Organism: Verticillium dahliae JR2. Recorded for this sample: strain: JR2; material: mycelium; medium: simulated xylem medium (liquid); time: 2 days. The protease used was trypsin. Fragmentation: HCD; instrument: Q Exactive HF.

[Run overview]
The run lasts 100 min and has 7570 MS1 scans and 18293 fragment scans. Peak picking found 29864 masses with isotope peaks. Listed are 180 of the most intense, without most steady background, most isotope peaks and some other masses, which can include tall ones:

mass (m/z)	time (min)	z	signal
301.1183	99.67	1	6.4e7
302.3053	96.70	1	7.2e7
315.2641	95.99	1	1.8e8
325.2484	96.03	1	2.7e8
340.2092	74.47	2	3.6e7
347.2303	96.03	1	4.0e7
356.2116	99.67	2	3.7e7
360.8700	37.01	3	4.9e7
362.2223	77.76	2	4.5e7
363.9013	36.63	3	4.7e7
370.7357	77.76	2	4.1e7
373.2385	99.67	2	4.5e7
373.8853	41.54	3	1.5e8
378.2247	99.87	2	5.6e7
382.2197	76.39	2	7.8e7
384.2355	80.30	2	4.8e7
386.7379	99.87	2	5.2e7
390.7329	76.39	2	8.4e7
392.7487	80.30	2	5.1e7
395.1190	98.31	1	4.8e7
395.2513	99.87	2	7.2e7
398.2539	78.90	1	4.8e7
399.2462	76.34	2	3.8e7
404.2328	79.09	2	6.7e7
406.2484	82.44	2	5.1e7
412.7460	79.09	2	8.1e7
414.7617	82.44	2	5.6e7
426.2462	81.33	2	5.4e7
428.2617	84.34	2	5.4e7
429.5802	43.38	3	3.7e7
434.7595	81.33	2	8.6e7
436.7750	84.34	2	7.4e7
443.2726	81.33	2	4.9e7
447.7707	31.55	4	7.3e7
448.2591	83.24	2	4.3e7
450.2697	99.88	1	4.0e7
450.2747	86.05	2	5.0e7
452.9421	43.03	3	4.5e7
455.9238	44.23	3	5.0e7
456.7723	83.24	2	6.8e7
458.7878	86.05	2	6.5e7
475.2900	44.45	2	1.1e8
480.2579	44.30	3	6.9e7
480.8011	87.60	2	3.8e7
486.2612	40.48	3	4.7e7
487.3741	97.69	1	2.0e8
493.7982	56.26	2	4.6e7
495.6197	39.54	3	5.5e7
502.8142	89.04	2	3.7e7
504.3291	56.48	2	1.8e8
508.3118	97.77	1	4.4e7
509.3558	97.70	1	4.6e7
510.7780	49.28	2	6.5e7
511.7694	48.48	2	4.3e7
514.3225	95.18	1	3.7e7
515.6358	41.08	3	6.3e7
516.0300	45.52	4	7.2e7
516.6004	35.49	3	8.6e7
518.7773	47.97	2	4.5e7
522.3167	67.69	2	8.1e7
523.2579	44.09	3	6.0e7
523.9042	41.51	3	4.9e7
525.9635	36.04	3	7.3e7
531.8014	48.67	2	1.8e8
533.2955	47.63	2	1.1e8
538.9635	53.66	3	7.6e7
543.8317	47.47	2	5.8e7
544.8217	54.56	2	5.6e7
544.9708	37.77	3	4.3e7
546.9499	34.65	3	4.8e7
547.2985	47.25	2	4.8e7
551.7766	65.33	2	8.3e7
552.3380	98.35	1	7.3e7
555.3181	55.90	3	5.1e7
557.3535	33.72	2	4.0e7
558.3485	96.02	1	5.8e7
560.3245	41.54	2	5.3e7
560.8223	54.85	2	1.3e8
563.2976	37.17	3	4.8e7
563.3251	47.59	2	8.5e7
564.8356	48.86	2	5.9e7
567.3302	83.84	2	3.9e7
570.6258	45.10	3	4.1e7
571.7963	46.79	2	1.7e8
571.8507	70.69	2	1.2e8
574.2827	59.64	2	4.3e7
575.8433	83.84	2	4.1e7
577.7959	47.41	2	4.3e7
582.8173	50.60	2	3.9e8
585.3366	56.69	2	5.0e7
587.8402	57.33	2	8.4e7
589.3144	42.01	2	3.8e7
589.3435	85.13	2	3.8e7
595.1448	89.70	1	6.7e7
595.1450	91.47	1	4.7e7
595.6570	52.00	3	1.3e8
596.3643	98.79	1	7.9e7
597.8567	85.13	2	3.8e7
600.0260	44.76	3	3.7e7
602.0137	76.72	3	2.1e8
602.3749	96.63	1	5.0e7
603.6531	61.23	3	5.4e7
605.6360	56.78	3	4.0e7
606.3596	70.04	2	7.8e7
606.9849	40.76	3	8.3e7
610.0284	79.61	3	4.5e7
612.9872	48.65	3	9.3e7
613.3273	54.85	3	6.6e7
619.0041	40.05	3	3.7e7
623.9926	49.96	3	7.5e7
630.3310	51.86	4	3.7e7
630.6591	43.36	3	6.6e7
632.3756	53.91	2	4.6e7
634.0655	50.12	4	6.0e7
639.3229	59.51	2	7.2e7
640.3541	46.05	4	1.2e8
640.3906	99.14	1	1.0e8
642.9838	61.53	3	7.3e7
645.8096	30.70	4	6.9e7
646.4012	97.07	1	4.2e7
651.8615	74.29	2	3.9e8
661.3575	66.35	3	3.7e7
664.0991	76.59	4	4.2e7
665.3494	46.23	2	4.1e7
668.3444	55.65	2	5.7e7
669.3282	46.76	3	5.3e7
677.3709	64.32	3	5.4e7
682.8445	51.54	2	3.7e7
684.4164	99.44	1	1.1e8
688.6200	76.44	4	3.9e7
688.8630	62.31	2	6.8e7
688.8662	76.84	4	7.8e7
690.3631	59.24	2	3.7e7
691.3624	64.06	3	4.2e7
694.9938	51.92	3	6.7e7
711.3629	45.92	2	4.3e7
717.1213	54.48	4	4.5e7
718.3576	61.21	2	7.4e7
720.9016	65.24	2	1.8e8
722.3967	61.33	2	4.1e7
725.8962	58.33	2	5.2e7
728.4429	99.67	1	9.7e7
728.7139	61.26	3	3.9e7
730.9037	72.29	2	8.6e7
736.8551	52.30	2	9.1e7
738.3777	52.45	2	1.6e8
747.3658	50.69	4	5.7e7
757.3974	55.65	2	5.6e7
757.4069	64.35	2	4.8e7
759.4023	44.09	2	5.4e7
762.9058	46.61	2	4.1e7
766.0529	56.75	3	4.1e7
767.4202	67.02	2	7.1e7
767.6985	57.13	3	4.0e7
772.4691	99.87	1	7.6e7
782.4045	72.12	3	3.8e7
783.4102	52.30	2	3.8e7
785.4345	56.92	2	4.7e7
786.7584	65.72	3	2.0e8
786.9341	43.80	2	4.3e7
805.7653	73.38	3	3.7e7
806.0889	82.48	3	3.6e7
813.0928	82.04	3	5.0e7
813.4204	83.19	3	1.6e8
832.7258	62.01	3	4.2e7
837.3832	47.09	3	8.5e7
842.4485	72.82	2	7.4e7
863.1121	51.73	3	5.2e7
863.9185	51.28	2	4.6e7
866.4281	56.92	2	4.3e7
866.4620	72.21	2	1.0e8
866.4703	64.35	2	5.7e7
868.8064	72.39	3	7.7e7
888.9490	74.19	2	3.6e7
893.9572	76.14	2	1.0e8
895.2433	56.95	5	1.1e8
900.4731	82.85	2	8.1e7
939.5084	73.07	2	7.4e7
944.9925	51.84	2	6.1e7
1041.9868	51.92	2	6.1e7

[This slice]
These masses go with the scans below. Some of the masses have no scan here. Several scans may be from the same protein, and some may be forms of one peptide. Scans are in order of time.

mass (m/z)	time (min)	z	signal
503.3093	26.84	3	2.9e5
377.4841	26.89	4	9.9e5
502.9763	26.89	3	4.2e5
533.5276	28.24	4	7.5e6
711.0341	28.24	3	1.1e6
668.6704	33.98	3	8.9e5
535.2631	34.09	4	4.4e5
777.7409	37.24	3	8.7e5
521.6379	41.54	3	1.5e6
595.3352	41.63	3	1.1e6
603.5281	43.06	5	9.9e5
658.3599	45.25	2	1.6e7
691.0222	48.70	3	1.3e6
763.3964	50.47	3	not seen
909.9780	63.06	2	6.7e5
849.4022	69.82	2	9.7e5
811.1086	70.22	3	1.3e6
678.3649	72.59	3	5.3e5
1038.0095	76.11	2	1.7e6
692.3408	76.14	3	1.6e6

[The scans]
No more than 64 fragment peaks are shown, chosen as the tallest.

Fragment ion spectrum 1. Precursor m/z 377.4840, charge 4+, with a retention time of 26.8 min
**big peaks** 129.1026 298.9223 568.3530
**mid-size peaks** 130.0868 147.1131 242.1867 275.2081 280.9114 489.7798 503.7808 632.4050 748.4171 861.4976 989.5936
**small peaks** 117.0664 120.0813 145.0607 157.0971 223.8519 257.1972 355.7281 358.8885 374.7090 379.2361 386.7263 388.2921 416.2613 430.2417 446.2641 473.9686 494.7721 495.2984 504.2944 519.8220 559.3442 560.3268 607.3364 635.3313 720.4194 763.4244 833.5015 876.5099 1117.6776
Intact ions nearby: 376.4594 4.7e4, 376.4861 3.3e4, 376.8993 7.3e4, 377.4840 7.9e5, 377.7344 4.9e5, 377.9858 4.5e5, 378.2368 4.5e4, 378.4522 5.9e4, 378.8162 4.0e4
Suggested sequence: SGVKPFRSFLLKK, probability 0.99
Matched peaks:
mz,ion
117.0664,a2
120.0813,imm F
129.1026,y1-H2O
130.0868,y1-NH3
145.0607,b2
147.1131,y1
257.1972,y2-H2O
275.2081,y2
355.7281,y12++++
379.2361,y9+++
386.7263,b7++
388.2921,y3
430.2417,b8++
473.9686,y12+++
494.7721,b9-H2O++
503.7808,b9++
504.2944,internal-RSFL
519.8220,y8++
559.3442,y9-H2O++
560.3268,b10++
568.3530,y9++
632.4050,y10++
635.3313,internal-PFRSF
748.4171,internal-PFRSFL
1117.6776,y9-H2O

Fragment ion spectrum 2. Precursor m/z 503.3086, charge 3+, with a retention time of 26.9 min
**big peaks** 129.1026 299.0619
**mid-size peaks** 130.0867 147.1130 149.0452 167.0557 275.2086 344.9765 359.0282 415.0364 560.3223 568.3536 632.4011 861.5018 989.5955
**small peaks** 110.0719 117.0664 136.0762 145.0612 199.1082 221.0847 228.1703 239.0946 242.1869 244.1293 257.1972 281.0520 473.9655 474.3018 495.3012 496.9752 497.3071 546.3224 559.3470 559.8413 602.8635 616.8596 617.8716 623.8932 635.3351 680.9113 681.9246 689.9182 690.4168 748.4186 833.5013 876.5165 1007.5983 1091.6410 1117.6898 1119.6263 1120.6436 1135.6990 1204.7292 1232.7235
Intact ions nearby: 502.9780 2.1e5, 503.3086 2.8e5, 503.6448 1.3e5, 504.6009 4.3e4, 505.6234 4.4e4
Suggested sequence: SGVKPFRSFLLKK selected as M+1, probability 0.99
Matched peaks:
mz,ion
117.0664,a2
129.1026,y1-H2O
130.0867,y1-NH3
145.0612,b2
147.1130,y1
244.1293,b3
257.1972,y2-H2O
275.2086,y2
473.9655,y12+++
474.3018,y12+++ 13C
496.9752,precursor-H2O+++
497.3071,precursor-NH3+++
559.3470,y9-H2O++
559.8413,y9-NH3++
560.3223,b10++
568.3536,y9++
616.8596,b11++
623.8932,y10-NH3++
632.4011,y10++
635.3351,internal-PFRSF
680.9113,b12++
748.4186,internal-PFRSFL
1091.6410,a10
1117.6898,y9-H2O
1119.6263,b10
1135.6990,y9
1204.7292,a11
1232.7235,b11

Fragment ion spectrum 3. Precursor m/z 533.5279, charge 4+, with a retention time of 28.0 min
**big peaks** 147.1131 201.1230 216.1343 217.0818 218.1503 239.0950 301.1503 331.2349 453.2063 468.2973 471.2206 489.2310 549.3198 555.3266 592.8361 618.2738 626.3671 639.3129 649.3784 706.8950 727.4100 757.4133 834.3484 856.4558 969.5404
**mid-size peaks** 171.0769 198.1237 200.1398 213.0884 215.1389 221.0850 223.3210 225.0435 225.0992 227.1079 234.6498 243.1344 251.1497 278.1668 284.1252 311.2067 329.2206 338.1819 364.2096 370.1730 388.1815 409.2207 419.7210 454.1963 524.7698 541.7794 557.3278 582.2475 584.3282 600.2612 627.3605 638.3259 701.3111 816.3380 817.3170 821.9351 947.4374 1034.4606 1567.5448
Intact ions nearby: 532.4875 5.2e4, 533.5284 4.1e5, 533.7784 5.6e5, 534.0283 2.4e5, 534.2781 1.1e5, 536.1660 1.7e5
Suggested sequence: KGDSTETDLSKIETASHIAK, probability 0.99
Matched peaks:
mz,ion
147.1131,y1
198.1237,internal-SK-H2O
200.1398,y2-H2O
201.1230,y2-NH3
215.1389,internal-IE-CO
216.1343,internal-SK
217.0818,internal-TD
218.1503,y2
225.0992,internal-SH
234.6498,y4++
243.1344,internal-IE
251.1497,internal-HI
278.1668,y5++
284.1252,b3-NH3
301.1503,b3
311.2067,internal-LSK-H2O
329.2206,internal-LSK
331.2349,y3
338.1819,internal-SHI
364.2096,y7++
370.1730,b4-H2O
388.1815,b4
409.2207,internal-ASHI
419.7210,y8-H2O++
468.2973,y4
471.2206,b5-H2O
489.2310,b5
549.3198,y10++
555.3266,y5
584.3282,y11-NH3++
592.8361,y11++
600.2612,b6-H2O
618.2738,b6
626.3671,y6
638.3259,b12++
649.3784,y12++
701.3111,b7-H2O
706.8950,y13++
727.4100,y7
757.4133,y14++
816.3380,b8-H2O
817.3170,b8-NH3
821.9351,y15++
834.3484,b8
856.4558,y8
947.4374,b9
969.5404,y9
1034.4606,b10

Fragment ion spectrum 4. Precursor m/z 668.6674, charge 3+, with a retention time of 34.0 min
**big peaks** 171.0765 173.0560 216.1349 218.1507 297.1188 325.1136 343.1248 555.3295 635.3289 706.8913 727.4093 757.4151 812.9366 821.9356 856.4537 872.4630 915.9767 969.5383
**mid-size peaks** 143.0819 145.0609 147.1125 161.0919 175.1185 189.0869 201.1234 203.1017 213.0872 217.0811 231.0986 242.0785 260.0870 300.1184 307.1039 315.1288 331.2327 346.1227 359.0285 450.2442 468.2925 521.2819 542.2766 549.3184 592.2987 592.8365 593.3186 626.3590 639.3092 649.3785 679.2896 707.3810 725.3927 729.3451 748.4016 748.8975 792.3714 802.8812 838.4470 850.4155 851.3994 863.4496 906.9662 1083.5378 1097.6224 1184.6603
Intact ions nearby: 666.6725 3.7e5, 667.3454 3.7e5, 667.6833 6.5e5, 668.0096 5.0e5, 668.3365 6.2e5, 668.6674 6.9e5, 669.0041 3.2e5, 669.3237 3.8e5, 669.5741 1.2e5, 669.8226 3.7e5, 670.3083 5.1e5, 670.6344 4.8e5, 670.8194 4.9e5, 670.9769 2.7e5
Suggested sequence: GDSTETDLSKIETASHIAK selected as M+1, probability 0.99
Matched peaks:
mz,ion
145.0609,a2
147.1125,y1
161.0919,internal-ST-CO
171.0765,internal-ST-H2O
173.0560,b2
189.0869,internal-ST
201.1234,y2-NH3
203.1017,internal-TE-CO
213.0872,internal-TE-H2O
216.1349,internal-SK
217.0811,internal-TD
218.1507,y2
231.0986,internal-TE
242.0785,b3-H2O
260.0870,b3
331.2327,y3
343.1248,b4-H2O
346.1227,internal-ETD
468.2925,y4
549.3184,y10++
555.3295,y5
592.8365,y11++
626.3590,y6
649.3785,y12++
706.8913,y13++
727.4093,y7
748.4016,y14-H2O++
748.8975,y14-NH3++
757.4151,y14++
812.9366,y15-H2O++
821.9356,y15++
838.4470,y8-H2O
856.4537,y8
863.4496,y16-H2O++
872.4630,y16++
906.9662,y17-H2O++
915.9767,y17++
969.5383,y9
1097.6224,y10
1184.6603,y11

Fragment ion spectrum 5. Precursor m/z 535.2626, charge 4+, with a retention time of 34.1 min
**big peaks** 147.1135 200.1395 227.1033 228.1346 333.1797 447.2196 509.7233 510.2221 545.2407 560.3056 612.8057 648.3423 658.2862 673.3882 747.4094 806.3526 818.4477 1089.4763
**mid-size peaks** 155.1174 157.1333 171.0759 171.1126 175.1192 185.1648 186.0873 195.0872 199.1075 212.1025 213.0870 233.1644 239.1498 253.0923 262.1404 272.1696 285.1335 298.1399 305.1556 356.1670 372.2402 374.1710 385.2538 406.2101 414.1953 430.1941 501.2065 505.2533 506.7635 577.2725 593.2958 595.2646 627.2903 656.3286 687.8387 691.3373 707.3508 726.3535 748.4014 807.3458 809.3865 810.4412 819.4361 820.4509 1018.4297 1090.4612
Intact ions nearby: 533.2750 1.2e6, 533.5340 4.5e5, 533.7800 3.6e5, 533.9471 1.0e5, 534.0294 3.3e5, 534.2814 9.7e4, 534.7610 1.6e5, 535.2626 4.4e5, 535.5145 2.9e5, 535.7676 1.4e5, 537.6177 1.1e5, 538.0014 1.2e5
Suggested sequence: NPAHRDDPDAPEFILNADK selected as M+3, probability 0.99
Matched peaks:
mz,ion
147.1135,y1
212.1025,b2
262.1404,y2
298.1399,internal-APE
333.1797,y3
374.1710,internal-PEF
430.1941,y4-NH3
447.2196,y4
501.2065,b9-NH3++
509.7233,b9++
510.2221,internal-PDAPE
545.2407,b10++
560.3056,y5
656.3286,y12-H2O++
658.2862,b12++
673.3882,y6
691.3373,b6
806.3526,b7
820.4509,y7
1018.4297,b9
1089.4763,b10

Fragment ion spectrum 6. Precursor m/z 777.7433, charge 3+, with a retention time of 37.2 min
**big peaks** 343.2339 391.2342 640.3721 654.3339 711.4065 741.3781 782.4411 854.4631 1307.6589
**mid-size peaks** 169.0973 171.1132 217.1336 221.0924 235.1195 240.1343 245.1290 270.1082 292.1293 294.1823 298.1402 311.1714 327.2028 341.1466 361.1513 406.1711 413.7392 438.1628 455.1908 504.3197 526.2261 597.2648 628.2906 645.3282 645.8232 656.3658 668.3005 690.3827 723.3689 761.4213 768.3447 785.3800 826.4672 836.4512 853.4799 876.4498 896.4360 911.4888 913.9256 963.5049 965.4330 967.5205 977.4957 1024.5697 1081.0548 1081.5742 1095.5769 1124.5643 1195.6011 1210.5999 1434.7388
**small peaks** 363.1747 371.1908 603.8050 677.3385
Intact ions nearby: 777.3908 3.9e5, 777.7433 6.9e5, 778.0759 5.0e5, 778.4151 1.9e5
Suggested sequence: AVPTKEGDILPN(+0.98)GANAAAPAEPVK, probability 0.85
Matched peaks:
mz,ion
171.1132,b2
240.1343,internal-AAP
270.1082,internal-PN(+0.98)G
298.1402,internal-PAE
311.1714,internal-AAAP
327.2028,internal-PTK
341.1466,internal-PN(+0.98)GA
343.2339,y3
455.1908,internal-PN(+0.98)GAN
526.2261,internal-PN(+0.98)GANA
628.2906,internal-PTKEGD
640.3721,y6
645.3282,y14-H2O++
645.8232,y14-NH3++
654.3339,y14++
711.4065,y7
782.4411,y8
836.4512,y9-NH3
853.4799,y9
911.4888,b9
967.5205,y10
1024.5697,b10
1081.0548,y22++
1095.5769,y12
1210.5999,y13
1307.6589,y14

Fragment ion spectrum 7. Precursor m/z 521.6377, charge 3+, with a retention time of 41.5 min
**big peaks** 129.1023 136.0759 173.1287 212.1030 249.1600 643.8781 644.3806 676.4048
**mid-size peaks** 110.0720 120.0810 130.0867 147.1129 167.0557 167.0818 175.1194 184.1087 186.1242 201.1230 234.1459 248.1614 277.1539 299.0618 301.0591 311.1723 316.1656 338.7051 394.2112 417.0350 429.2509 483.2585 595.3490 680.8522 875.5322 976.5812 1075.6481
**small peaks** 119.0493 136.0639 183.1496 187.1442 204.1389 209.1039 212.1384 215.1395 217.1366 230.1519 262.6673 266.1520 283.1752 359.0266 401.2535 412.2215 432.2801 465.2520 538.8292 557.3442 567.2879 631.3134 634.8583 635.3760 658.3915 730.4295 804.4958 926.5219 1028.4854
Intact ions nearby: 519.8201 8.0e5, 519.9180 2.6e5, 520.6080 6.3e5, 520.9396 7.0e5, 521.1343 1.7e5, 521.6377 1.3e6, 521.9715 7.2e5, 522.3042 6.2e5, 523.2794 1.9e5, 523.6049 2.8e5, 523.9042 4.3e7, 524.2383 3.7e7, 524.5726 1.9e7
Suggested sequence: YIPNVTAKPFAITK, probability 0.99
Matched peaks:
mz,ion
120.0810,imm F
129.1023,y1-H2O
130.0867,y1-NH3
136.0759,imm Y
147.1129,y1
173.1287,internal-VT-CO
184.1087,internal-PN-CO
187.1442,internal-IT-CO
201.1230,internal-VT
212.1030,internal-PN
215.1395,internal-IT
230.1519,y2-H2O
248.1614,y2
249.1600,a2
277.1539,b2
311.1723,internal-PNV
316.1656,internal-PFA
338.7051,y6++
412.2215,internal-PNVT
429.2509,internal-PFAI
432.2801,y4
483.2585,internal-PNVTA
595.3490,y11++
643.8781,y12++
644.3806,y12++ 13C
658.3915,y6-H2O
676.4048,y6
804.4958,y7
875.5322,y8
976.5812,y9
1075.6481,y10

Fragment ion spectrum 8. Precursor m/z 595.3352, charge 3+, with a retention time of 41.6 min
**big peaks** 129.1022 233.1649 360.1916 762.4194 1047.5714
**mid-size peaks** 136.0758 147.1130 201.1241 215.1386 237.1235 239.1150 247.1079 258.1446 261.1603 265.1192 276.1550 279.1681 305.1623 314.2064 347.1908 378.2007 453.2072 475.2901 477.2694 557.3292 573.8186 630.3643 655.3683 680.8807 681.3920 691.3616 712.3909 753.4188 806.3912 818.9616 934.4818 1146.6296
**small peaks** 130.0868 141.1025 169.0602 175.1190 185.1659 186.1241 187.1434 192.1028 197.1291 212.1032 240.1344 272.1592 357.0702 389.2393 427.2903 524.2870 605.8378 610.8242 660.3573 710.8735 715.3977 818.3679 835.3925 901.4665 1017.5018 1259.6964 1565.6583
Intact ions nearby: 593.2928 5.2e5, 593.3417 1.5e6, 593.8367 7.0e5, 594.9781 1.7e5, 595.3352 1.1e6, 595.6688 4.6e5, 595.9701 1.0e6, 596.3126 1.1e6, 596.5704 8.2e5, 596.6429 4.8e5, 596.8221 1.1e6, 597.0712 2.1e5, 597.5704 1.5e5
Suggested sequence: FLYTLVLKDTDKAEK, probability 0.99
Matched peaks:
mz,ion
129.1022,y1-H2O
130.0868,y1-NH3
136.0758,imm Y
147.1130,y1
187.1434,internal-TL-CO
197.1291,internal-TL-H2O
215.1386,internal-TL
233.1649,a2
237.1235,internal-YT-CO
247.1079,internal-YT-H2O
258.1446,y2-H2O
261.1603,b2
265.1192,internal-YT
276.1550,y2
314.2064,internal-TLV
347.1908,y3
360.1916,internal-LYT-H2O
378.2007,internal-LYT
427.2903,internal-TLVL
475.2901,y4
477.2694,internal-YTLV
524.2870,y9++
573.8186,y10++
630.3643,y11++
680.8807,y12++
691.3616,y6
753.4188,y13-H2O++
762.4194,y13++
806.3912,y7
818.9616,y14++
934.4818,y8
1047.5714,y9
1146.6296,y10

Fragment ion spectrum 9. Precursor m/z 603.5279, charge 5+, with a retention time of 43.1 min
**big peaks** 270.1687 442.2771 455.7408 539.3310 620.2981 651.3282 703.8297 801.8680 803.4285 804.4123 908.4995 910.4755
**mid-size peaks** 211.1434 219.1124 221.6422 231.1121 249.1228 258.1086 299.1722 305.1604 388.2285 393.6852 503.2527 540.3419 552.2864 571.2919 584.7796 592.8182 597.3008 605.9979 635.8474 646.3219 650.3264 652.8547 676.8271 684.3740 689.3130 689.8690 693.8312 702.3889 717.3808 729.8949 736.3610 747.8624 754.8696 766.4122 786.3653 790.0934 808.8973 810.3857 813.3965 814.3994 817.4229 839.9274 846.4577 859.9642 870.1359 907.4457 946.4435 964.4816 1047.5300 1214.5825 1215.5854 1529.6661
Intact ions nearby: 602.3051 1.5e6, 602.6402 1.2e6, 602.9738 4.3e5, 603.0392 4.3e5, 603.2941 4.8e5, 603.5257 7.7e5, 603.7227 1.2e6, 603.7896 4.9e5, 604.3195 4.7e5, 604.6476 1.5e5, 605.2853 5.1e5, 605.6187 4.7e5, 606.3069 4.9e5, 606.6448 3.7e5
Suggested sequence: GAEFAGIAHQSKPIFGIQLHPEISHTAR selected as M+1, probability 0.90
Matched peaks:
mz,ion
258.1086,b3
299.1722,internal-GIQ
455.7408,y8++
571.2919,y5
605.9979,y16+++
635.8474,y11-H2O++
646.3219,b7
684.3740,y6
729.8949,y13++
803.4285,y14++
846.4577,y23+++
859.9642,y15++
870.1359,y24+++
908.4995,y16++
910.4755,y8
964.4816,b10-H2O
1047.5300,y9

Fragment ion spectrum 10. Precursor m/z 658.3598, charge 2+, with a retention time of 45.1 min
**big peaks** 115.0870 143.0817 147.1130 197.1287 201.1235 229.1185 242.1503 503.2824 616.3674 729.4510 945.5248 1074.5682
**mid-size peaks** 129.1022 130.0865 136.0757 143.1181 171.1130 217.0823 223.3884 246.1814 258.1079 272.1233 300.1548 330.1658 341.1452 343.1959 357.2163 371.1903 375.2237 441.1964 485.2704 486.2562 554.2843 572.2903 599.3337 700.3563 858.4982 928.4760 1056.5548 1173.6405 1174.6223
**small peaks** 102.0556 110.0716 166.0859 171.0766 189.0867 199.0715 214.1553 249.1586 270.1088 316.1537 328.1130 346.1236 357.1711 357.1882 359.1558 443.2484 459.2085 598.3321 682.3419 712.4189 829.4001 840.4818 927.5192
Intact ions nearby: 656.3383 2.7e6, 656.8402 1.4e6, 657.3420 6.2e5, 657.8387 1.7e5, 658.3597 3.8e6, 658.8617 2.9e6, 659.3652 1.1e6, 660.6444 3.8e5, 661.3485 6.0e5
Suggested sequence: AAVESELLQEVK, probability 0.99
Matched peaks:
mz,ion
102.0556,imm E
115.0870,a2
129.1022,y1-H2O
130.0865,y1-NH3
143.0817,b2
143.1181,internal-AV-CO
147.1130,y1
171.1130,internal-AV
189.0867,internal-ES-CO
199.0715,internal-ES-H2O
201.1235,internal-VE-CO
214.1553,a3
217.0823,internal-ES
229.1185,internal-VE
242.1503,b3
246.1814,y2
258.1079,internal-QE
300.1548,internal-AVE
328.1130,internal-ESE-H2O
330.1658,internal-SEL
343.1959,a4
346.1236,internal-ESE
357.2163,y3-H2O
371.1903,b4
375.2237,y3
443.2484,internal-SELL
459.2085,internal-ESEL
485.2704,y4-H2O
486.2562,y4-NH3
503.2824,y4
616.3674,y5
682.3419,b7-H2O
700.3563,b7
712.4189,y6-NH3
729.4510,y6
840.4818,y7-H2O
858.4982,y7
927.5192,y8-H2O
945.5248,y8
1056.5548,y9-H2O
1074.5682,y9
1173.6405,y10

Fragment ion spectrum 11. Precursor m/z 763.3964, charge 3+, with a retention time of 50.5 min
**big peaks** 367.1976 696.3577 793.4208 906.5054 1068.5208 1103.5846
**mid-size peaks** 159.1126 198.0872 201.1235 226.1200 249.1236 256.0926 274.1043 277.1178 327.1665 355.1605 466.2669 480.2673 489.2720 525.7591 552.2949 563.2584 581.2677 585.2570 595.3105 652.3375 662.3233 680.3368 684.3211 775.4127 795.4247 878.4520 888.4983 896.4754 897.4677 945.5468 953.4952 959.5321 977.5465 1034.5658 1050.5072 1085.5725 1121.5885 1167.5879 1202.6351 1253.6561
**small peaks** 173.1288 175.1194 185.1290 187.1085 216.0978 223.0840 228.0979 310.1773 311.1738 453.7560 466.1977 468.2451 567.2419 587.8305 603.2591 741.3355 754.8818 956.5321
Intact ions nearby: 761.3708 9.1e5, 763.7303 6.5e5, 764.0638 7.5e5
Suggested sequence: EGTGVHVILAGSVN(+0.98)GTVTEVGYK, probability 0.99
Matched peaks:
mz,ion
159.1126,internal-SV-CO
173.1288,internal-TV-CO
185.1290,internal-LA
187.1085,internal-SV
198.0872,internal-GTG-H2O
201.1235,internal-TV
216.0978,internal-GTG
256.0926,internal-N(+0.98)GT-H2O
274.1043,internal-N(+0.98)GT
310.1773,y2
367.1976,y3
453.7560,b9++
466.2669,y4
468.2451,y9-H2O++
480.2673,b10-H2O++
489.2720,b10++
525.7591,y10-H2O++
552.2949,b12-H2O++
563.2584,b6-H2O
581.2677,b6
595.3105,y5
652.3375,a7
662.3233,b7-H2O
680.3368,b7
696.3577,y6
775.4127,b8-H2O
793.4208,b8
795.4247,y7
888.4983,b9-H2O
896.4754,y8
906.5054,b9
953.4952,y9
959.5321,b10-H2O
977.5465,b10
1034.5658,b11
1050.5072,y10-H2O
1068.5208,y10
1103.5846,b12-H2O
1121.5885,b12
1167.5879,y11

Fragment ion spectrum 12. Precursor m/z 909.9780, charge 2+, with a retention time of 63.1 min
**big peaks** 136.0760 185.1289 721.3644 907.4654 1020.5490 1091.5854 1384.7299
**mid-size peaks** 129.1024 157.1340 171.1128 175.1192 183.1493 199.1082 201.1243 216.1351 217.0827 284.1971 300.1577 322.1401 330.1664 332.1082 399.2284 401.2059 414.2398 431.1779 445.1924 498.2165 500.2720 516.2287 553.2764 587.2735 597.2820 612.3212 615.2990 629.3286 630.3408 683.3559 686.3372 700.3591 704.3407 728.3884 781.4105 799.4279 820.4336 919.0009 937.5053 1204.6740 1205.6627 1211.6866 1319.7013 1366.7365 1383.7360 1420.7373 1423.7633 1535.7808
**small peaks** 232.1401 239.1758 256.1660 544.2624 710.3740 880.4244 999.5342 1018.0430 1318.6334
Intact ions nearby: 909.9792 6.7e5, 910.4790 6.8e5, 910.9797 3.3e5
Suggested sequence: ALVDTDIAISVPAGTYGR, probability 0.90
Matched peaks:
mz,ion
136.0760,imm Y
157.1340,a2
175.1192,y1
185.1289,b2
201.1243,internal-IS
217.0827,internal-DT
232.1401,y2
284.1971,b3
300.1577,internal-DIA
322.1401,internal-GTY
330.1664,internal-TDI
332.1082,internal-DTD
399.2284,b4
401.2059,internal-TDIA
431.1779,internal-VDTD
445.1924,internal-DTDI
500.2720,b5
553.2764,y5
597.2820,b6-H2O
615.2990,b6
704.3407,y7-NH3
710.3740,b7-H2O
721.3644,y7
728.3884,b7
781.4105,b8-H2O
799.4279,b8
820.4336,y8
907.4654,y9
999.5342,b10
1020.5490,y10
1091.5854,y11
1204.6740,y12
1319.7013,y13
1420.7373,y14
1535.7808,y15

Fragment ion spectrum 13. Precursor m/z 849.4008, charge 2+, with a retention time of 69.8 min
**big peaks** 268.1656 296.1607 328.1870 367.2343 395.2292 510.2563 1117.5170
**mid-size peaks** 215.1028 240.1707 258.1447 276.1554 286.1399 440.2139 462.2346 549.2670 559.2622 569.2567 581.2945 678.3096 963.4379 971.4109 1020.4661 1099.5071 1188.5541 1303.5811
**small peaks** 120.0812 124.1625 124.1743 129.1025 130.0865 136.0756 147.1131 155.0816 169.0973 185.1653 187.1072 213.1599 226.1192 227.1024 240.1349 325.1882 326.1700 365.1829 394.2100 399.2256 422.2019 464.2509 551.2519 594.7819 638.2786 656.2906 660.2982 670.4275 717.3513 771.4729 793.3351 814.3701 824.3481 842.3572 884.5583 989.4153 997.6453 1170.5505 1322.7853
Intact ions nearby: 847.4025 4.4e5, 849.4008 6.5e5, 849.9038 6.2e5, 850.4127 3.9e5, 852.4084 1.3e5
Suggested sequence: (-17.03)-QAIVDAPGIGDESWEK, probability 0.99
Matched peaks:
mz,ion
129.1025,y1-H2O
130.0865,y1-NH3
147.1131,y1
155.0816,a2
169.0973,internal-AP
185.1653,internal-IV-CO
187.1072,internal-VD-CO
213.1599,internal-IV
215.1028,internal-VD
226.1192,internal-APG
258.1447,y2-H2O
268.1656,a3
276.1554,y2
286.1399,internal-VDA
296.1607,b3
325.1882,internal-PGIG
328.1870,internal-IVD
367.2343,a4
395.2292,b4
399.2256,internal-AIVD
440.2139,internal-PGIGD
462.2346,y3
510.2563,b5
549.2670,y4
559.2622,y10++
569.2567,internal-PGIGDE
581.2945,b6
594.7819,y11++
660.2982,y5-H2O
678.3096,y5
717.3513,b8-H2O
793.3351,y6
963.4379,y8
1020.4661,y9
1099.5071,y10-H2O
1117.5170,y10
1170.5505,y11-H2O
1188.5541,y11
1303.5811,y12

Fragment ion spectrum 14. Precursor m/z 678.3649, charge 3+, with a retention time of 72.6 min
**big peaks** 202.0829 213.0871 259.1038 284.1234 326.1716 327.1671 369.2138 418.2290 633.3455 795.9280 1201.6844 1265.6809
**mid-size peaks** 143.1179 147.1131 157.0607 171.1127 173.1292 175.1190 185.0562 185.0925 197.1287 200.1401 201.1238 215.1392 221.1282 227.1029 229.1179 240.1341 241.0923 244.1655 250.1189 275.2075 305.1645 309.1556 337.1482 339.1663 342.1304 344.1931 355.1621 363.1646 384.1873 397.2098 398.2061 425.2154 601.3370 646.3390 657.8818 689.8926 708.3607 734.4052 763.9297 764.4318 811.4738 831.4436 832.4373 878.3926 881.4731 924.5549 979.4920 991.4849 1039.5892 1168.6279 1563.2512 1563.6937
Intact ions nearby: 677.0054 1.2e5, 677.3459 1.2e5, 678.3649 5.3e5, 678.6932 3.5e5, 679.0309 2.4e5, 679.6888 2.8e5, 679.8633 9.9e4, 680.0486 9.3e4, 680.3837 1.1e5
Suggested sequence: SNGLAPDLPEDLYM(+15.99)LIKK, probability 0.90
Matched peaks:
mz,ion
147.1131,y1
185.0562,b2-NH3
202.0829,b2
241.0923,b3-H2O
259.1038,b3
275.2075,y2
284.1234,internal-APD
326.1716,internal-PDL
342.1304,internal-PED
355.1621,b4-NH3
397.2098,internal-LAPD
425.2154,b5-H2O
633.3455,y10++
689.8926,y11++
763.9297,y13-CH4SO++
764.4318,y13-CH4SO++ 13C
795.9280,y13++
811.4738,y6
831.4436,y14++
924.5549,y7
1039.5892,y8
1168.6279,y9
1201.6844,y10-CH4SO
1265.6809,y10

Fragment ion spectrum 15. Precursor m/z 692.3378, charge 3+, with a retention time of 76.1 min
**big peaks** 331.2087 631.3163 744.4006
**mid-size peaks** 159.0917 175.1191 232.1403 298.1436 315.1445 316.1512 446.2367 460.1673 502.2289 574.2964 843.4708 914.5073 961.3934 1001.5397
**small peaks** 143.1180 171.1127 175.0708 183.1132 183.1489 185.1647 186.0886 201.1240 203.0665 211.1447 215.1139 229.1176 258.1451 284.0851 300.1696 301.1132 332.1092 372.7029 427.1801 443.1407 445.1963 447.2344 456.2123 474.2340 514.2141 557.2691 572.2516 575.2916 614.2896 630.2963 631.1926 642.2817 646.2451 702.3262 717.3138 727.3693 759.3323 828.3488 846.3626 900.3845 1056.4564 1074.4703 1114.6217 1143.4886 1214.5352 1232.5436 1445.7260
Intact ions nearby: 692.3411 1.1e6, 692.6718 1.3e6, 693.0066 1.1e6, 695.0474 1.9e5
Suggested sequence: DSLWQSEDLSAVIGQDVGR, probability 0.99
Matched peaks:
mz,ion
143.1180,internal-AV-CO
159.0917,imm W
171.1127,internal-AV
175.0708,a2
175.1191,y1
183.1132,internal-SL-H2O
186.0886,internal-GQ
201.1240,internal-SL
203.0665,b2
215.1139,y2-NH3
229.1176,internal-DL
232.1403,y2
258.1451,internal-SAV
298.1436,b3-H2O
300.1696,internal-LW
301.1132,internal-GQD
315.1445,internal-WQ
316.1512,b3
331.2087,y3
332.1092,internal-SED
372.7029,y7++
445.1963,internal-SEDL
446.2367,y4
460.1673,internal-QSED
474.2340,a4
502.2289,b4
557.2691,y5-NH3
574.2964,y5
614.2896,y6-NH3
631.3163,y6
717.3138,b6
727.3693,y7-NH3
744.4006,y7
828.3488,b7-H2O
843.4708,y8
846.3626,b7
914.5073,y9
961.3934,b8
1001.5397,y10
1056.4564,b9-H2O
1074.4703,b9
1114.6217,y11
1143.4886,b10-H2O
1214.5352,b11-H2O
1232.5436,b11
1445.7260,y14

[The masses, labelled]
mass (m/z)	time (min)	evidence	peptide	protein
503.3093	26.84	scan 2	SGVKPFRSFLLKK selected as M+1	Fatty acid synthase subunit beta (A0A444S966)
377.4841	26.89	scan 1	SGVKPFRSFLLKK	Fatty acid synthase subunit beta (A0A444S966)
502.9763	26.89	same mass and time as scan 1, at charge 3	SGVKPFRSFLLKK	Fatty acid synthase subunit beta (A0A444S966)
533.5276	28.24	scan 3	KGDSTETDLSKIETASHIAK	60S ribosomal protein L13 (A0A2J8E699)
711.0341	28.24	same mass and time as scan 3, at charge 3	KGDSTETDLSKIETASHIAK	60S ribosomal protein L13 (A0A2J8E699)
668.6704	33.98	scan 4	GDSTETDLSKIETASHIAK selected as M+1	60S ribosomal protein L13 (A0A2J8E699)
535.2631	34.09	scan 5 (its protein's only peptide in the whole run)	NPAHRDDPDAPEFILNADK selected as M+3	Transcription elongation factor Spt6 (A0A2J8CSG5) (rests on one peptide)
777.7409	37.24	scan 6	AVPTKEGDILPN(+0.98)GANAAAPAEPVK	AMP-activated protein kinase glycogen-binding domain-containing protein (A0AA45AK35)
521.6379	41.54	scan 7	YIPNVTAKPFAITK	Fatty acid synthase subunit beta (A0A444S966)
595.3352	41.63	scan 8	FLYTLVLKDTDKAEK	60S ribosomal protein L38 (A0A2J8DC25)
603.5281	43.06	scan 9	GAEFAGIAHQSKPIFGIQLHPEISHTAR selected as M+1	GMP synthase [glutamine-hydrolyzing] (A0A2J8D3U7)
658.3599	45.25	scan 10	AAVESELLQEVK	AMP-activated protein kinase glycogen-binding domain-containing protein (A0AA45AK35)
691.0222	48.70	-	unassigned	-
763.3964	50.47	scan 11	EGTGVHVILAGSVN(+0.98)GTVTEVGYK	Fatty acid synthase subunit beta (A0A444S966)
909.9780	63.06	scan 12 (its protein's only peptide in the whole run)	ALVDTDIAISVPAGTYGR	Deoxyuridine 5'-triphosphate nucleotidohydrolase (A0A2J8F3H2) (rests on one peptide)
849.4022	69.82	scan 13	(-17.03)-QAIVDAPGIGDESWEK	Fatty acid synthase subunit beta (A0A444S966)
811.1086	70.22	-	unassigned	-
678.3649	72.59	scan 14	SNGLAPDLPEDLYM(+15.99)LIKK	Small ribosomal subunit protein uS15 N-terminal domain-containing protein (A0A2J8EFI2)
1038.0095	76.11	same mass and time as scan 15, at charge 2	DSLWQSEDLSAVIGQDVGR	Fatty acid synthase subunit beta (A0A444S966)
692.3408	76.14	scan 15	DSLWQSEDLSAVIGQDVGR	Fatty acid synthase subunit beta (A0A444S966)

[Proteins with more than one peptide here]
- Scans 1, 2, 7, 11, 13 and 15: 5 peptides of Fatty acid synthase subunit beta (VDGE_00631, A0A444S966). These scans cover residues 585-607, 883-898, 1098-1116, 2065-2077 and 2092-2105 of its 2153 residues.
- Scans 3 and 4: 2 peptides of 60S ribosomal protein L13 (BJF96_g9689, A0A2J8E699). These scans cover residues 135-154 of its 214 residues.
- Scans 6 and 10: 2 peptides of AMP-activated protein kinase glycogen-binding domain-containing protein (BJF96_g7066, A0AA45AK35). These scans cover residues 441-452 and 564-587 of its 640 residues.